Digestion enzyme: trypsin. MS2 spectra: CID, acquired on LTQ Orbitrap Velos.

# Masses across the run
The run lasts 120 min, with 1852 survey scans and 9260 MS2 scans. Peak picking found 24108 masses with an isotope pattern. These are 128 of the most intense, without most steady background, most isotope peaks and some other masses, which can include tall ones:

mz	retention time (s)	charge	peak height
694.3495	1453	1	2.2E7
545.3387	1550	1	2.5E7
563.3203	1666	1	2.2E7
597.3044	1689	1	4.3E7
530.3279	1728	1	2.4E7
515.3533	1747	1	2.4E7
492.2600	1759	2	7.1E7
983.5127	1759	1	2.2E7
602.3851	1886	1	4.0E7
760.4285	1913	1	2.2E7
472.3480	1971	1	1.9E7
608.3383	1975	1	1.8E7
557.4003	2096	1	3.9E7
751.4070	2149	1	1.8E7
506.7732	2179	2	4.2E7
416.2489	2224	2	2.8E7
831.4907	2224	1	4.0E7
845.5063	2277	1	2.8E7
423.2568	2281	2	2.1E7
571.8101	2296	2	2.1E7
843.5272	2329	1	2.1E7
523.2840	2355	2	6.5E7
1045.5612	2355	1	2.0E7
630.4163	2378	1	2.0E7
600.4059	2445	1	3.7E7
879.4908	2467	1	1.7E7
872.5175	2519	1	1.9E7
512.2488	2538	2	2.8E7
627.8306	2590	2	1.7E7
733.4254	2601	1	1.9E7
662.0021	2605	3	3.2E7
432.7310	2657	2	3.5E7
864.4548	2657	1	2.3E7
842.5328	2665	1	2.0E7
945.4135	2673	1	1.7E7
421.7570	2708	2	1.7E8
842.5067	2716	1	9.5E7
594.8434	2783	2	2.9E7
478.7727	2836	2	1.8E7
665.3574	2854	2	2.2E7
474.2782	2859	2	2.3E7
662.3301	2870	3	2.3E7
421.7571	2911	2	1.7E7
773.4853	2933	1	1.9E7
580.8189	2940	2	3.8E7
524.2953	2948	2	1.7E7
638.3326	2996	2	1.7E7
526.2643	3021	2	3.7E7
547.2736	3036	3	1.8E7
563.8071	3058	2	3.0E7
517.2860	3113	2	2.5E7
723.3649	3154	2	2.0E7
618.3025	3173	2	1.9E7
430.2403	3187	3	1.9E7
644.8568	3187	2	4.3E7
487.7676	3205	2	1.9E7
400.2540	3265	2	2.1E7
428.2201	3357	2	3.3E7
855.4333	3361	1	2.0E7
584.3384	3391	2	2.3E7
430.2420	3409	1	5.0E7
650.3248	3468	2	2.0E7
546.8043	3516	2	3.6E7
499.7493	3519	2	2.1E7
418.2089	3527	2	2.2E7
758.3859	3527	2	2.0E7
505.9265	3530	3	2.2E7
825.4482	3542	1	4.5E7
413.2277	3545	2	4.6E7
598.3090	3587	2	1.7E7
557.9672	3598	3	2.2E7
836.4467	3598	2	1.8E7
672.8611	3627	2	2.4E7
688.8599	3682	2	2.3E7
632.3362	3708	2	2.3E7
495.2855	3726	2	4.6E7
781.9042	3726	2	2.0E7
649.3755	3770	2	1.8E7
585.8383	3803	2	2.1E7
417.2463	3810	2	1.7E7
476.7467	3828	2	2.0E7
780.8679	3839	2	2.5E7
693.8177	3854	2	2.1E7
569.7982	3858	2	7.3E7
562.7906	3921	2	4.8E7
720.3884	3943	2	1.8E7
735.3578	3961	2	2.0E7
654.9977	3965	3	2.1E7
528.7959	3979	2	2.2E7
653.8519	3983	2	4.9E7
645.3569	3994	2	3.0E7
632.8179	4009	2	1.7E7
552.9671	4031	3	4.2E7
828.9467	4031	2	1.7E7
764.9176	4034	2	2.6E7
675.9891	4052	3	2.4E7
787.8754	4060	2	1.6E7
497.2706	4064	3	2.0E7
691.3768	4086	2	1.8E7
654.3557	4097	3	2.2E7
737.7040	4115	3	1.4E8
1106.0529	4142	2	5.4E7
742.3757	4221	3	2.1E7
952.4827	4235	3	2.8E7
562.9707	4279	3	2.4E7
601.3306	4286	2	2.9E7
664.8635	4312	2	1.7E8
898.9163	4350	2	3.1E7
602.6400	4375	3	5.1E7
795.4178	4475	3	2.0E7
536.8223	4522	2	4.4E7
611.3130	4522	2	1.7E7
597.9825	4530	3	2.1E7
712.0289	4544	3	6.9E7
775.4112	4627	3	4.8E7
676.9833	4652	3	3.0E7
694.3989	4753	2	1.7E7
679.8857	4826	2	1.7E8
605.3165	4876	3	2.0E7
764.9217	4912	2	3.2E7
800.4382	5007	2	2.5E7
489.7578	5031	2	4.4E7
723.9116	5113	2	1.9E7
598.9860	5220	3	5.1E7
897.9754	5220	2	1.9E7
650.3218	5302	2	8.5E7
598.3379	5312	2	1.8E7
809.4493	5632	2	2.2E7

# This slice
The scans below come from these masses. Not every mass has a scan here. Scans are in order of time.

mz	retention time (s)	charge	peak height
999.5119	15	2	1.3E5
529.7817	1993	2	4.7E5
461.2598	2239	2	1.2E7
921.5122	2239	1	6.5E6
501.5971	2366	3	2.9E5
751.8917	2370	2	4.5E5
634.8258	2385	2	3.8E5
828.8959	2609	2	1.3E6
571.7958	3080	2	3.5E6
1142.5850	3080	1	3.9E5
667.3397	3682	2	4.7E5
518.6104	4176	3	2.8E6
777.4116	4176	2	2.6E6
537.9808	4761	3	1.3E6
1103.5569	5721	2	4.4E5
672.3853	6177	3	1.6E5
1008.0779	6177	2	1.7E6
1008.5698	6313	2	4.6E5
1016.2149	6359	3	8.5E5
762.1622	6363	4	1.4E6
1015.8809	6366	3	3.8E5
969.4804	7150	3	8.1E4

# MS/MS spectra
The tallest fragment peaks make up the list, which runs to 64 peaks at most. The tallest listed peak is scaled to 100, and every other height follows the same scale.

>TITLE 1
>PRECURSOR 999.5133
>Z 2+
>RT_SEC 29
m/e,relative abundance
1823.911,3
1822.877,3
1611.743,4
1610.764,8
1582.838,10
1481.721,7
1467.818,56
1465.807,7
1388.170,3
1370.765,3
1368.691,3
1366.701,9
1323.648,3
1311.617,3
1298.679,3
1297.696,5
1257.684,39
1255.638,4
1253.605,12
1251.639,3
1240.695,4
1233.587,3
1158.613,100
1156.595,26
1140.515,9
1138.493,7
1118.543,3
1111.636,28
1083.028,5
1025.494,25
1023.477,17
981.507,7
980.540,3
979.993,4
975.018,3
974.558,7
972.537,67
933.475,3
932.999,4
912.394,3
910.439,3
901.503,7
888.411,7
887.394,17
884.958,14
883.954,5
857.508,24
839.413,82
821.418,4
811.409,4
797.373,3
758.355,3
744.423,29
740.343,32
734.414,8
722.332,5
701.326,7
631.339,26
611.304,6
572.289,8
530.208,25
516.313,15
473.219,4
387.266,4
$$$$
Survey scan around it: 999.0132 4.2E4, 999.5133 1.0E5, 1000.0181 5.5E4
Peak identities: 1158.61 [y9] | 839.41 [b8] | 972.54 [y8] | 1467.82 [y12] | 1257.68 [y10] | 740.34 [b7] | 744.42 [y6] | 631.34 [y5] | 1025.49 [b9] | 530.21 [b5] | 857.51 [y7] | 516.31 [y4] | 884.96 [y15²⁺] | 1253.61 [b11] | 1582.84 [y13] | 1140.52 [b10] | 1366.70 [b12] | 734.41 [y12²⁺] | 1610.76 [b14] | 1481.72 [b13] | 722.33 [b7-H2O] | 387.27 [y3] | 1370.77 [y11]
Candidate sequences:
- VEGEDPIVWDILDEVIR picked at isotope +1 | 99%

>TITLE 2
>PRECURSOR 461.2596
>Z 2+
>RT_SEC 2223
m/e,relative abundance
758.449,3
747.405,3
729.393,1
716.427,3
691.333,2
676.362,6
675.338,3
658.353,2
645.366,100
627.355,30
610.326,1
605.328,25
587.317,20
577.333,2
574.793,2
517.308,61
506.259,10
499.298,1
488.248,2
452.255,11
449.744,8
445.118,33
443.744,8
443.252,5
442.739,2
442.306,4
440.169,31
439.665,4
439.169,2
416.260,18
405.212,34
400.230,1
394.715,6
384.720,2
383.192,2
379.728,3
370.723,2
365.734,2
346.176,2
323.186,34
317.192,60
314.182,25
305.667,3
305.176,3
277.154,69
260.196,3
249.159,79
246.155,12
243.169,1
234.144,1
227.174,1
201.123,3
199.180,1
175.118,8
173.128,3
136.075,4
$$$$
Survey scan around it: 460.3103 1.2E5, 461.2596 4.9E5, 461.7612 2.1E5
Peak identities: 645.37 [y6] | 249.16 [a2] | 277.15 [b2] | 517.31 [y5] | 317.19 [y3] | 323.19 [y6²⁺] | 405.21 [b3] | 627.36 [y6-H2O] | 605.33 [b5] | 314.18 [y6-H2O²⁺] | 587.32 [b5-H2O] | 416.26 [y4] | 246.16 [y2] | 452.26 [precursor-H2O²⁺] | 506.26 [b4] | 175.12 [y1] | 676.36 [b6] | 136.08 [imm. Y] | 747.41 [b7] | 379.73 [y7²⁺] | 173.13 [int(TV-CO)] | 758.45 [y7] | 201.12 [int(TV)] | 488.25 [b4-H2O] | 370.72 [y7-H2O²⁺] | 658.35 [b6-H2O] | 577.33 [a5] | 729.39 [b7-H2O] | 499.30 [y5-H2O]
Candidate sequences:
- YLQTVAAR | 99%

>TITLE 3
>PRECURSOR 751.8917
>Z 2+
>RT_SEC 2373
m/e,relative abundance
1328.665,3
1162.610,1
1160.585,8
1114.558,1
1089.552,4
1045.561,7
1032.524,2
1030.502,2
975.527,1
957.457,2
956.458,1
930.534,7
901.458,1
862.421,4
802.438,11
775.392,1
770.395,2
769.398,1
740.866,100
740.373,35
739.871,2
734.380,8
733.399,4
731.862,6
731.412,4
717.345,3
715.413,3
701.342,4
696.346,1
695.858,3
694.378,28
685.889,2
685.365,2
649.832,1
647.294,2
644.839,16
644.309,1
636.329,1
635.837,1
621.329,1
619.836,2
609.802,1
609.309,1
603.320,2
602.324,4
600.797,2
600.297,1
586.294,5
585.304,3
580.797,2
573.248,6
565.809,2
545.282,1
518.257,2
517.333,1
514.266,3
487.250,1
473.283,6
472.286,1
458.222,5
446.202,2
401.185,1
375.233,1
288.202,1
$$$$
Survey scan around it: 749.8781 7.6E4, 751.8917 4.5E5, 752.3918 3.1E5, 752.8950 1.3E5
Peak identities: 694.38 [y12²⁺] | 644.84 [y11²⁺] | 802.44 [y7] | 1160.59 [y10] | 930.53 [y8] | 1045.56 [y9] | 573.25 [b5] | 473.28 [y4] | 458.22 [b4] | 701.34 [b6] | 602.32 [y5] | 715.41 [y6] | 1328.67 [b12] | 1030.50 [b9] | 580.80 [y10²⁺] | 636.33 [y11-NH3²⁺] | 901.46 [b8] | 635.84 [y11-H2O²⁺] | 487.25 [int(KDDK)]
Candidate sequences:
- DVKDDKSLEQVAR | 99%

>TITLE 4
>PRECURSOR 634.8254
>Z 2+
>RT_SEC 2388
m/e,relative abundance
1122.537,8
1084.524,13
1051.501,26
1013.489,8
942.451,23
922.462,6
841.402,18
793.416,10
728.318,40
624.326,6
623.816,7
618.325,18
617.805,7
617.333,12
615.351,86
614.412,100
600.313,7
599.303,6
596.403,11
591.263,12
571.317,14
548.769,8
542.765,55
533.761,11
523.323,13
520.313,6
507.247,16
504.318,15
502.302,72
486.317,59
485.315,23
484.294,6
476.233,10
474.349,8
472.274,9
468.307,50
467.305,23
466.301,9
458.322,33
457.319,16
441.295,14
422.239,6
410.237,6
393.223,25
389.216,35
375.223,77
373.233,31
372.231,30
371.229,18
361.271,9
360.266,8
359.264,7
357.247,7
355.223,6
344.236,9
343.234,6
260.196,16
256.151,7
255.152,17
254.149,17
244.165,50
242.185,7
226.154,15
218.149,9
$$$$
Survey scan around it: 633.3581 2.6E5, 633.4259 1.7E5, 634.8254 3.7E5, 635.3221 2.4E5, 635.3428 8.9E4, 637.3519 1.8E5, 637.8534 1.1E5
Peak identities: 542.77 [y10²⁺] | 728.32 [y6] | 1051.50 [b10] | 942.45 [y8] | 841.40 [y7] | 507.25 [y9²⁺] | 523.32 [b6-H2O] | 1084.52 [y10] | 591.26 [y5] | 533.76 [y10-H2O²⁺] | 476.23 [y4] | 793.42 [b8] | 218.15 [y2] | 1122.54 [b11] | 1013.49 [y9] | 410.24 [b5-H2O] | 922.46 [b9] | 599.30 [y11²⁺]
Candidate sequences:
- ALAATLHDEQ(+0.98)AK | 99%

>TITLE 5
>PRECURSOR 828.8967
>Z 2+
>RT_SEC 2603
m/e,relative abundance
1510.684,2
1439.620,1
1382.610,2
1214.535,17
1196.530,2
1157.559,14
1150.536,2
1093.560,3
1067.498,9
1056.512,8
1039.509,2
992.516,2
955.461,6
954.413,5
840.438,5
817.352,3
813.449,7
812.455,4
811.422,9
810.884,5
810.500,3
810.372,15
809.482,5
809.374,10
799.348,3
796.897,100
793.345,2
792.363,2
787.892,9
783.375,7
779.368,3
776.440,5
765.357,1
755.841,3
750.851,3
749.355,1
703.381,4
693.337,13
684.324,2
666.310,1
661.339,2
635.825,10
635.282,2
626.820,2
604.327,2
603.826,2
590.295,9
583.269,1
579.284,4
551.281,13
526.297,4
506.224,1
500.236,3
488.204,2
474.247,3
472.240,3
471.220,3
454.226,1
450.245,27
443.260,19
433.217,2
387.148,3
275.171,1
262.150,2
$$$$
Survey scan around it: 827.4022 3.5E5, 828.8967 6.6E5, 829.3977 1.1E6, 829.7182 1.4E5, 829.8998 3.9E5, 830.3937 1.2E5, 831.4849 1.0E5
Peak identities: no assignments
Candidate sequences: unassigned

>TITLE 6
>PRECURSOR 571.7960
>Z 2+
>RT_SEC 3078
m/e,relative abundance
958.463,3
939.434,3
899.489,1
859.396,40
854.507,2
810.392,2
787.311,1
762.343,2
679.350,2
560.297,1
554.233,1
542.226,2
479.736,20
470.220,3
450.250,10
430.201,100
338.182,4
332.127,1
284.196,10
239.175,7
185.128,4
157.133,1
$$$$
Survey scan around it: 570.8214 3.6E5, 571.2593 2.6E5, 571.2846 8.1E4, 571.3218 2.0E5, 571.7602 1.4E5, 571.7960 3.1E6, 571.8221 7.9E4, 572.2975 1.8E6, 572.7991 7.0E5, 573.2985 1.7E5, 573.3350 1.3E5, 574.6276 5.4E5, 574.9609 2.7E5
Peak identities: 430.20 [y7²⁺] | 859.40 [y7] | 479.74 [y8²⁺] | 284.20 [b3] | 185.13 [b2] | 958.46 [y8] | 762.34 [y6] | 157.13 [a2]
Candidate sequences:
- IAVPPMTEER | 90%

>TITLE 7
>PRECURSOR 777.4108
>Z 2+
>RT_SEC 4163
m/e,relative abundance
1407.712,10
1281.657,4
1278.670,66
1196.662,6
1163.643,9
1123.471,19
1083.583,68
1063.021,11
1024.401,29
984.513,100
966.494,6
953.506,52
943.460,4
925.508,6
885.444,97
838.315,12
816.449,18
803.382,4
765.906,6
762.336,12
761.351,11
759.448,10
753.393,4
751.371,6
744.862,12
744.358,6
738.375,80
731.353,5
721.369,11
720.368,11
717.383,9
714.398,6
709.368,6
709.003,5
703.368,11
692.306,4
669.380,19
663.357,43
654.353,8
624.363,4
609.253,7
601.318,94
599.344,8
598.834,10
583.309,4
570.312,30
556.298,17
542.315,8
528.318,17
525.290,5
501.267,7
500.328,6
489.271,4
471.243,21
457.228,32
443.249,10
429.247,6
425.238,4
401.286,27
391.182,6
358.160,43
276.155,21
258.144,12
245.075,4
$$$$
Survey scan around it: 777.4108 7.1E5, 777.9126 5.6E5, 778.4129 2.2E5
Peak identities: 984.51 [y8] | 885.44 [y7] | 601.32 [y5] | 738.38 [y6] | 1083.58 [y9] | 1278.67 [b11] | 953.51 [b8] | 358.16 [b3] | 663.36 [y11²⁺] | 457.23 [int(DEIV)] | 570.31 [b5] | 276.16 [y2] | 471.24 [b4] | 669.38 [b6] | 816.45 [b7] | 258.14 [y2-H2O] | 720.37 [y6-H2O] | 443.25 [a4] | 1407.71 [b12] | 598.83 [y10²⁺] | 1163.64 [b10] | 654.35 [y11-H2O²⁺] | 542.32 [a5] | 1196.66 [y10] | 966.49 [y8-H2O] | 391.18 [y3] | 925.51 [a8] | 583.31 [y5-H2O] | 245.08 [int(DE)]
Candidate sequences:
- IDEIVVFHPLDEK | 99%

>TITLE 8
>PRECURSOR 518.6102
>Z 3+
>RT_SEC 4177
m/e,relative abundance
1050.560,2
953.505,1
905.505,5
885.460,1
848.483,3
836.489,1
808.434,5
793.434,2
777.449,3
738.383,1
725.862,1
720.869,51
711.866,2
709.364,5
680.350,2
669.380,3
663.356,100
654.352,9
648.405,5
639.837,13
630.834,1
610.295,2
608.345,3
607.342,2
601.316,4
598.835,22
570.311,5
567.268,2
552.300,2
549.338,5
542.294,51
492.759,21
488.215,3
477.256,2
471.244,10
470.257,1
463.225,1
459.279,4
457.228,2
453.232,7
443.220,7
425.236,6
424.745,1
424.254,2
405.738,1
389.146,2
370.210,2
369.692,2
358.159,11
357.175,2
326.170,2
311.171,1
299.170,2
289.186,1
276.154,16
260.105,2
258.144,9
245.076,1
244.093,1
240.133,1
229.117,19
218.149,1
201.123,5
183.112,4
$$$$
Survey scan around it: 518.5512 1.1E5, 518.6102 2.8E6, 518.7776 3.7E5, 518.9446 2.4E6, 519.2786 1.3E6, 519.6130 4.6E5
Same neutral mass as scan 7, in a different charge state and at about the same time. The peaks in common include that scan's b4, b5, b6, b8, y2, y5, y10²⁺ and y11²⁺.
Peak identities: 663.36 [y11²⁺] | 542.29 [y9²⁺] | 720.87 [y12²⁺] | 598.84 [y10²⁺] | 492.76 [y8²⁺] | 229.12 [b2] | 276.15 [y2] | 639.84 [b11²⁺] | 358.16 [b3] | 471.24 [b4] | 654.35 [y11-H2O²⁺] | 258.14 [y2-H2O] | 443.22 [y7²⁺] | 453.23 [b4-H2O] | 570.31 [b5] | 201.12 [a2] | 601.32 [y5] | 669.38 [b6] | 457.23 [int(DEIV)] | 369.69 [y6²⁺] | 552.30 [b5-H2O] | 1050.56 [b9] | 711.87 [y12-H2O²⁺] | 477.26 [b8²⁺] | 326.17 [int(PLD)] | 463.23 [int(HPLD)] | 630.83 [b11-H2O²⁺] | 245.08 [int(DE)] | 953.51 [b8]
Candidate sequences:
- IDEIVVFHPLDEK | 99%

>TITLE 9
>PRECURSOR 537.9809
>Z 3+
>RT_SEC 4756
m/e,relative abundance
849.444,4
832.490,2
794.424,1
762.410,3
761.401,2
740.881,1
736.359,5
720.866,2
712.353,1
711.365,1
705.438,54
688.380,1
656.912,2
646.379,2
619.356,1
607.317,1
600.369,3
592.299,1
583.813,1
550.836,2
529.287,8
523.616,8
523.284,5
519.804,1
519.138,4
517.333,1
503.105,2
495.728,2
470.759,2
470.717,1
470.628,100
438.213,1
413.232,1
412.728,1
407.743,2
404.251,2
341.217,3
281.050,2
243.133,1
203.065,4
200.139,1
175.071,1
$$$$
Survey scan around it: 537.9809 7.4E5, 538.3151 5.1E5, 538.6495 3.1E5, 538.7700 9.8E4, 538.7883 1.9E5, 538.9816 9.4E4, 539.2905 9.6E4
Peak identities: 470.63 [y14³⁺] | 705.44 [y14²⁺] | 203.07 [b2] | 600.37 [y12²⁺] | 341.22 [int(AGVI)] | 550.84 [y11²⁺] | 656.91 [y13²⁺] | 517.33 [y4] | 175.07 [a2]
Candidate sequences:
- SDPLVTAGVIAAELKK | 75%

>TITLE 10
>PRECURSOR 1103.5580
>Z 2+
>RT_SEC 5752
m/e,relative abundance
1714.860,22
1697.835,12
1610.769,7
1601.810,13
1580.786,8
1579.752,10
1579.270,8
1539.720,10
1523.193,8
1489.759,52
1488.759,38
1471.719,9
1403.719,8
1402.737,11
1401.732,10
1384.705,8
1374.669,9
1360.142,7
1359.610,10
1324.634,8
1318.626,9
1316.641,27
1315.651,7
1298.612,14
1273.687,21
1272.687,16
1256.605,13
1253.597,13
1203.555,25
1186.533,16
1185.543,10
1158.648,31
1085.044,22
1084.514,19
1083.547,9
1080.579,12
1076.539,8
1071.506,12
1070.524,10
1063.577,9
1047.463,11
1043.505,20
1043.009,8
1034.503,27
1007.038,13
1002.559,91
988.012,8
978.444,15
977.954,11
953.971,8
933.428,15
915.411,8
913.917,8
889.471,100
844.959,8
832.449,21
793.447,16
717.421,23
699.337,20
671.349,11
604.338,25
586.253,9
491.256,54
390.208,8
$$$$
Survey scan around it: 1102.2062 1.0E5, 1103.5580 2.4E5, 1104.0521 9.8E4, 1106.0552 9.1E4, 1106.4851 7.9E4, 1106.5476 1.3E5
Peak identities: no assignments
Candidate sequences: no confident match

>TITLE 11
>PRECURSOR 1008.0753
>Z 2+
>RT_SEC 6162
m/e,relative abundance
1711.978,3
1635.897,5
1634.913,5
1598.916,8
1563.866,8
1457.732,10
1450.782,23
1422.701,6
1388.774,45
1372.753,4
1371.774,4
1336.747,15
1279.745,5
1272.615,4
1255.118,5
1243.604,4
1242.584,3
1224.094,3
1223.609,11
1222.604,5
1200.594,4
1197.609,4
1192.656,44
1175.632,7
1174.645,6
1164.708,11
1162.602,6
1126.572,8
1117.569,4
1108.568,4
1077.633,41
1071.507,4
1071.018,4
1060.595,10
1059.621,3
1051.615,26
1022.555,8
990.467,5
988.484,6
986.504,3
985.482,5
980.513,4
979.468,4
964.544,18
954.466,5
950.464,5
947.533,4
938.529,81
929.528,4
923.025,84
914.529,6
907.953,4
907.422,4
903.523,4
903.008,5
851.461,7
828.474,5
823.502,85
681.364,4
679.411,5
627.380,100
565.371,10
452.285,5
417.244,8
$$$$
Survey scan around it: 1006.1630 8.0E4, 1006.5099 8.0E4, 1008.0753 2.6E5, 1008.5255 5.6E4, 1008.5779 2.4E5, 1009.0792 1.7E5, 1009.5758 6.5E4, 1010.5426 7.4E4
Peak identities: 627.38 [y5] | 823.50 [y7] | 923.03 [y17²⁺] | 938.53 [y8] | 1388.77 [b14] | 1192.66 [b12] | 1077.63 [b11] | 1051.62 [y9] | 1450.78 [y13] | 964.54 [b10] | 1336.75 [y12] | 1164.71 [y10] | 565.37 [b6] | 1060.60 [b11-NH3] | 417.24 [y3] | 1563.87 [y14] | 1598.92 [b16] | 1175.63 [b12-NH3] | 851.46 [b9] | 1174.65 [b12-H2O] | 452.29 [b5] | 1634.91 [y15] | 679.41 [b7] | 1711.98 [b17] | 1059.62 [b11-H2O]
Candidate sequences:
- GIPIAINGDLLDPVPLLER | 99%

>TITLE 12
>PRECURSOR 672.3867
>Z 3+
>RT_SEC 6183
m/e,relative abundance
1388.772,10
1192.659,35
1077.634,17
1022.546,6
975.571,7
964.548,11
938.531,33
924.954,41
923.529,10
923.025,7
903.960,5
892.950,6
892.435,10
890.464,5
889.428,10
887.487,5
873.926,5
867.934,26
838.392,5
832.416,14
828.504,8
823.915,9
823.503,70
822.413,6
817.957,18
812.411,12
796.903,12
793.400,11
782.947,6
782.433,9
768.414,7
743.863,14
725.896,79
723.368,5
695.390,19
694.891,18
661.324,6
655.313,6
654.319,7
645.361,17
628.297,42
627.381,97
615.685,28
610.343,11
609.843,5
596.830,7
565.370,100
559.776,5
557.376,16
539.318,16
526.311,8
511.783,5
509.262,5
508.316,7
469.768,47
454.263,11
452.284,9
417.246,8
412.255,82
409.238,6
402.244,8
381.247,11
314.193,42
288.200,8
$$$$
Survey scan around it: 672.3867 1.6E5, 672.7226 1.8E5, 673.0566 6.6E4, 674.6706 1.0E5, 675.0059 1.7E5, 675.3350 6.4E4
The same neutral mass as scan 11, at another charge and at about the same time. Shared peaks include scan 11's b11, b12, b14, y3, y5, y7, y8 and y17²⁺.
Peak identities: 565.37 [b6] | 627.38 [y5] | 412.26 [y7²⁺] | 725.90 [y13²⁺] | 823.50 [y7] | 469.77 [y8²⁺] | 314.19 [y5²⁺] | 1192.66 [b12] | 938.53 [y8] | 615.69 [y17³⁺] | 817.96 [y15²⁺] | 1077.63 [b11] | 964.55 [b10] | 381.25 [b4] | 1388.77 [b14] | 923.53 [y17²⁺ 13C] | 452.28 [b5] | 782.43 [y14²⁺] | 526.31 [y9²⁺] | 417.25 [y3] | 923.03 [y17²⁺]
Candidate sequences:
- GIPIAINGDLLDPVPLLER | 99%

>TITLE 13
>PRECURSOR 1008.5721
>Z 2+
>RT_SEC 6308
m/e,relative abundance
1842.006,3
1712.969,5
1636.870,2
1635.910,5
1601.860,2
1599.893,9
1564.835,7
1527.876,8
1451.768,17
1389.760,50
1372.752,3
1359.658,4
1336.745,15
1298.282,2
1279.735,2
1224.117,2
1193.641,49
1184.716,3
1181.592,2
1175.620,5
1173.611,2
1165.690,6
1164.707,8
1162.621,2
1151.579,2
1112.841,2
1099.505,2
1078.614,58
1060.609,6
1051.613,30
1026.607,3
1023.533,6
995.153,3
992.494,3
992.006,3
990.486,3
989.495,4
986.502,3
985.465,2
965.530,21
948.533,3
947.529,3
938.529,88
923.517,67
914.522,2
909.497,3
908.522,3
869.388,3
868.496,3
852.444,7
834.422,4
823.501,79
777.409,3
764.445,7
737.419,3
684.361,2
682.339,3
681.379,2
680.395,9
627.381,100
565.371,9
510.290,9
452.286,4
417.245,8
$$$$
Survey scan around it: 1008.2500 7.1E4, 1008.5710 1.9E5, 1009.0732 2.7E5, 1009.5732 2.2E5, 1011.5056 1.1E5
Relative to scan 12, this peptide measures about 0.99 Da heavier. Recurring here: scan 12's b5, b6, y3, y5, y7 and y8. Shifted by that mass, divided by the ion's charge: scan 12's b10 to 965.53, b11 to 1078.61, b12 to 1193.64, b14 to 1389.76, y17²⁺ to 923.52.
Peak identities: 627.38 [y5] | 938.53 [y8] | 823.50 [y7] | 923.52 [y17²⁺] | 1078.61 [b11] | 1389.76 [b14] | 1193.64 [b12] | 1051.61 [y9] | 965.53 [b10] | 1451.77 [y13] | 1336.75 [y12] | 1599.89 [b16] | 510.29 [int(PIAIN(+0.98))] | 565.37 [b6] | 680.40 [b7] | 1164.71 [y10] | 417.25 [y3] | 852.44 [b9] | 1060.61 [b11-H2O] | 1712.97 [b17] | 1175.62 [b12-H2O] | 452.29 [b5] | 1842.01 [b18] | 737.42 [b8] | 1279.74 [y11] | 914.52 [y17-H2O²⁺]
Candidate sequences:
- GIPIAIN(+0.98)GDLLDPVPLLER | 99%

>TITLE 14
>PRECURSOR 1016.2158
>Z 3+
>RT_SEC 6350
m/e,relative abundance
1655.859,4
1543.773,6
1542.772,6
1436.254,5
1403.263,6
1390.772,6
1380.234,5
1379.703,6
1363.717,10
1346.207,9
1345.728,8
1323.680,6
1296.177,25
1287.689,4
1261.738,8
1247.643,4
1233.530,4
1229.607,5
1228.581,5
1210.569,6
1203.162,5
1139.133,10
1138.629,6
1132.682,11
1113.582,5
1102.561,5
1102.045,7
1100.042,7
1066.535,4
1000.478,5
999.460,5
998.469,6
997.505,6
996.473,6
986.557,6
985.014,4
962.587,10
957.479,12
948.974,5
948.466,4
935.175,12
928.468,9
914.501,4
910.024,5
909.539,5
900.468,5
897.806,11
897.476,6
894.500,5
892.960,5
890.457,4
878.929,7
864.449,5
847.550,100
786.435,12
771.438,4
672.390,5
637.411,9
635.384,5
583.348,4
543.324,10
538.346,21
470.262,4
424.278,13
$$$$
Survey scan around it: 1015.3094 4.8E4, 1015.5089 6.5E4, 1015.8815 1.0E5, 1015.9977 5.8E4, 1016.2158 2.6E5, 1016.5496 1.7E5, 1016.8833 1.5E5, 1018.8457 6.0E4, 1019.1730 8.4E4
Peak identities: 847.55 [y7] | 1296.18 [y23²⁺] | 538.35 [y4] | 424.28 [y7²⁺] | 935.18 [y25³⁺] | 957.48 [b17²⁺] | 1132.68 [y10] | 897.81 [y24³⁺ 13C] | 1139.13 [y20²⁺ 13C] | 962.59 [y8] | 637.41 [y5] | 1345.73 [y24²⁺] | 1261.74 [y11] | 1100.04 [b20²⁺] | 1210.57 [b11-H2O] | 1543.77 [b14 13C] | 1138.63 [y20²⁺] | 1379.70 [b25²⁺] | 1390.77 [y12] | 1542.77 [b14] | 897.48 [y24³⁺] | 892.96 [b16²⁺] | 1000.48 [b9] | 1203.16 [y21²⁺] | 909.54 [y16²⁺] | 948.97 [b17-NH3²⁺] | 1228.58 [b11] | 1436.25 [b26²⁺] | 1113.58 [b10] | 1287.69 [y23-NH3²⁺] | 1655.86 [b15] | 948.47 [b17-H2O²⁺]
Candidate sequences:
- LELVGEETELDKSVIEEIGDPLVHIIR picked at isotope +1 | 99%

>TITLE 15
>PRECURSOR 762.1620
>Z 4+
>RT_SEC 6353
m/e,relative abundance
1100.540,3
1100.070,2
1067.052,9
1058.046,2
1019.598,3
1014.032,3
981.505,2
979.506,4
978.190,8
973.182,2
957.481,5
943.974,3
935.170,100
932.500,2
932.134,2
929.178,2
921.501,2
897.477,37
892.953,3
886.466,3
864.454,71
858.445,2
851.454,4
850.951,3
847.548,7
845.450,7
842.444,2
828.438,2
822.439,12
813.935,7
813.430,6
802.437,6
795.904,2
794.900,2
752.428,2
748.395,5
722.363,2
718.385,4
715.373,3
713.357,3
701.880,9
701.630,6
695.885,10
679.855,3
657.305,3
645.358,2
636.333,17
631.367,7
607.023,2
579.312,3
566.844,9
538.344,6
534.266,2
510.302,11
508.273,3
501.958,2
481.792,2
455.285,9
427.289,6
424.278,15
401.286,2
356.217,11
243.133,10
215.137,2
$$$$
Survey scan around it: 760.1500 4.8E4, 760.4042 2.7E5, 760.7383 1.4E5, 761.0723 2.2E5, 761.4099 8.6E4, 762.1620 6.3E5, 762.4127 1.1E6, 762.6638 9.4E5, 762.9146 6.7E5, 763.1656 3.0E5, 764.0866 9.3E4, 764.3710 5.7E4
Peak identities: 935.17 [y25³⁺] | 864.45 [y23³⁺] | 897.48 [y24³⁺] | 424.28 [y7²⁺] | 510.30 [y9²⁺] | 356.22 [b3] | 695.89 [y12²⁺] | 243.13 [b2] | 701.88 [y25⁴⁺ 13C] | 566.84 [y10²⁺] | 455.29 [b4] | 978.19 [y26³⁺] | 847.55 [y7] | 631.37 [y11²⁺] | 845.45 [y22³⁺] | 538.34 [y4] | 427.29 [a4] | 802.44 [y21³⁺] | 701.63 [y25⁴⁺] | 957.48 [b17²⁺] | 1019.60 [y9] | 892.95 [b16²⁺] | 713.36 [b13-H2O²⁺] | 1014.03 [b18²⁺] | 481.79 [y8²⁺] | 828.44 [b15²⁺] | 722.36 [b13²⁺] | 752.43 [y13²⁺] | 215.14 [a2] | 501.96 [y13³⁺] | 401.29 [y3]
Candidate sequences:
- LELVGEETELDKSVIEEIGDPLVHIIR | 99%

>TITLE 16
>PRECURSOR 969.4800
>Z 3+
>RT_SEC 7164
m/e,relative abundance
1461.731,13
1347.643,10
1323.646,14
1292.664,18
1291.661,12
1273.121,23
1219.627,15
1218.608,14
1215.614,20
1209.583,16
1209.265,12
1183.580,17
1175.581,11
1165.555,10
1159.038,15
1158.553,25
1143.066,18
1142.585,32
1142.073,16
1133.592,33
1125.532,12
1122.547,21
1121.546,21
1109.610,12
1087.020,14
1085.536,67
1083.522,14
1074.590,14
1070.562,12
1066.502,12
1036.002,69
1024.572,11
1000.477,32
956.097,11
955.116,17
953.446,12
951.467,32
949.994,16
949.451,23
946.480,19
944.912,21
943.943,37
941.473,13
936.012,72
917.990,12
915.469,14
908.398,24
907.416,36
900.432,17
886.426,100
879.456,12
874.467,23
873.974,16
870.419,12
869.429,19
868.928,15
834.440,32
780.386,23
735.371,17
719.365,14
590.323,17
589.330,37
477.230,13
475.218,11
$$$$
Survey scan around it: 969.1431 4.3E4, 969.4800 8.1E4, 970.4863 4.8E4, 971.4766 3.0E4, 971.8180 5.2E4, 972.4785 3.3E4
Peak identities: 886.43 [y16²⁺] | 1036.00 [y19²⁺] | 1085.54 [y20²⁺] | 589.33 [y6] | 943.94 [y17²⁺] | 1133.59 [b10] | 834.44 [b7] | 1000.48 [y18²⁺] | 1158.55 [b20²⁺] | 780.39 [y14²⁺] | 1273.12 [y23²⁺] | 1215.61 [y22²⁺] | 946.48 [y9] | 735.37 [b6] | 1142.07 [y21²⁺] | 477.23 [int(SIFE)] | 1066.50 [y10-NH3] | 475.22 [b4]
Candidate sequences:
- YPVDFLVALDPDSIFEHLEDVGQGTK picked at isotope +2 | 90%

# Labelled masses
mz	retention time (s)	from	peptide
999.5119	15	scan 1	VEGEDPIVWDILDEVIR picked at isotope +1
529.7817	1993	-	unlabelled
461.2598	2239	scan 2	YLQTVAAR
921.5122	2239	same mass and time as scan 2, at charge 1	YLQTVAAR
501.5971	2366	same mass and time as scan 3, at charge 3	DVKDDKSLEQVAR
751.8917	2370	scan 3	DVKDDKSLEQVAR
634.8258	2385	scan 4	ALAATLHDEQ(+0.98)AK
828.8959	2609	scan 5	unlabelled
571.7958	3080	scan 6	IAVPPMTEER
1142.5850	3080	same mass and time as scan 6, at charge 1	IAVPPMTEER
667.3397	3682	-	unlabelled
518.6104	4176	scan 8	IDEIVVFHPLDEK
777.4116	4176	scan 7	IDEIVVFHPLDEK
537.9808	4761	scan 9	SDPLVTAGVIAAELKK (uncertain)
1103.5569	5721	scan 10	unlabelled
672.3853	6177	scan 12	GIPIAINGDLLDPVPLLER
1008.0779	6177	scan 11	GIPIAINGDLLDPVPLLER
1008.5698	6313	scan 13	GIPIAIN(+0.98)GDLLDPVPLLER
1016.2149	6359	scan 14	LELVGEETELDKSVIEEIGDPLVHIIR picked at isotope +1
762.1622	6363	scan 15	LELVGEETELDKSVIEEIGDPLVHIIR
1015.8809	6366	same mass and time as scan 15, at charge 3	LELVGEETELDKSVIEEIGDPLVHIIR
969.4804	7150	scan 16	YPVDFLVALDPDSIFEHLEDVGQGTK picked at isotope +2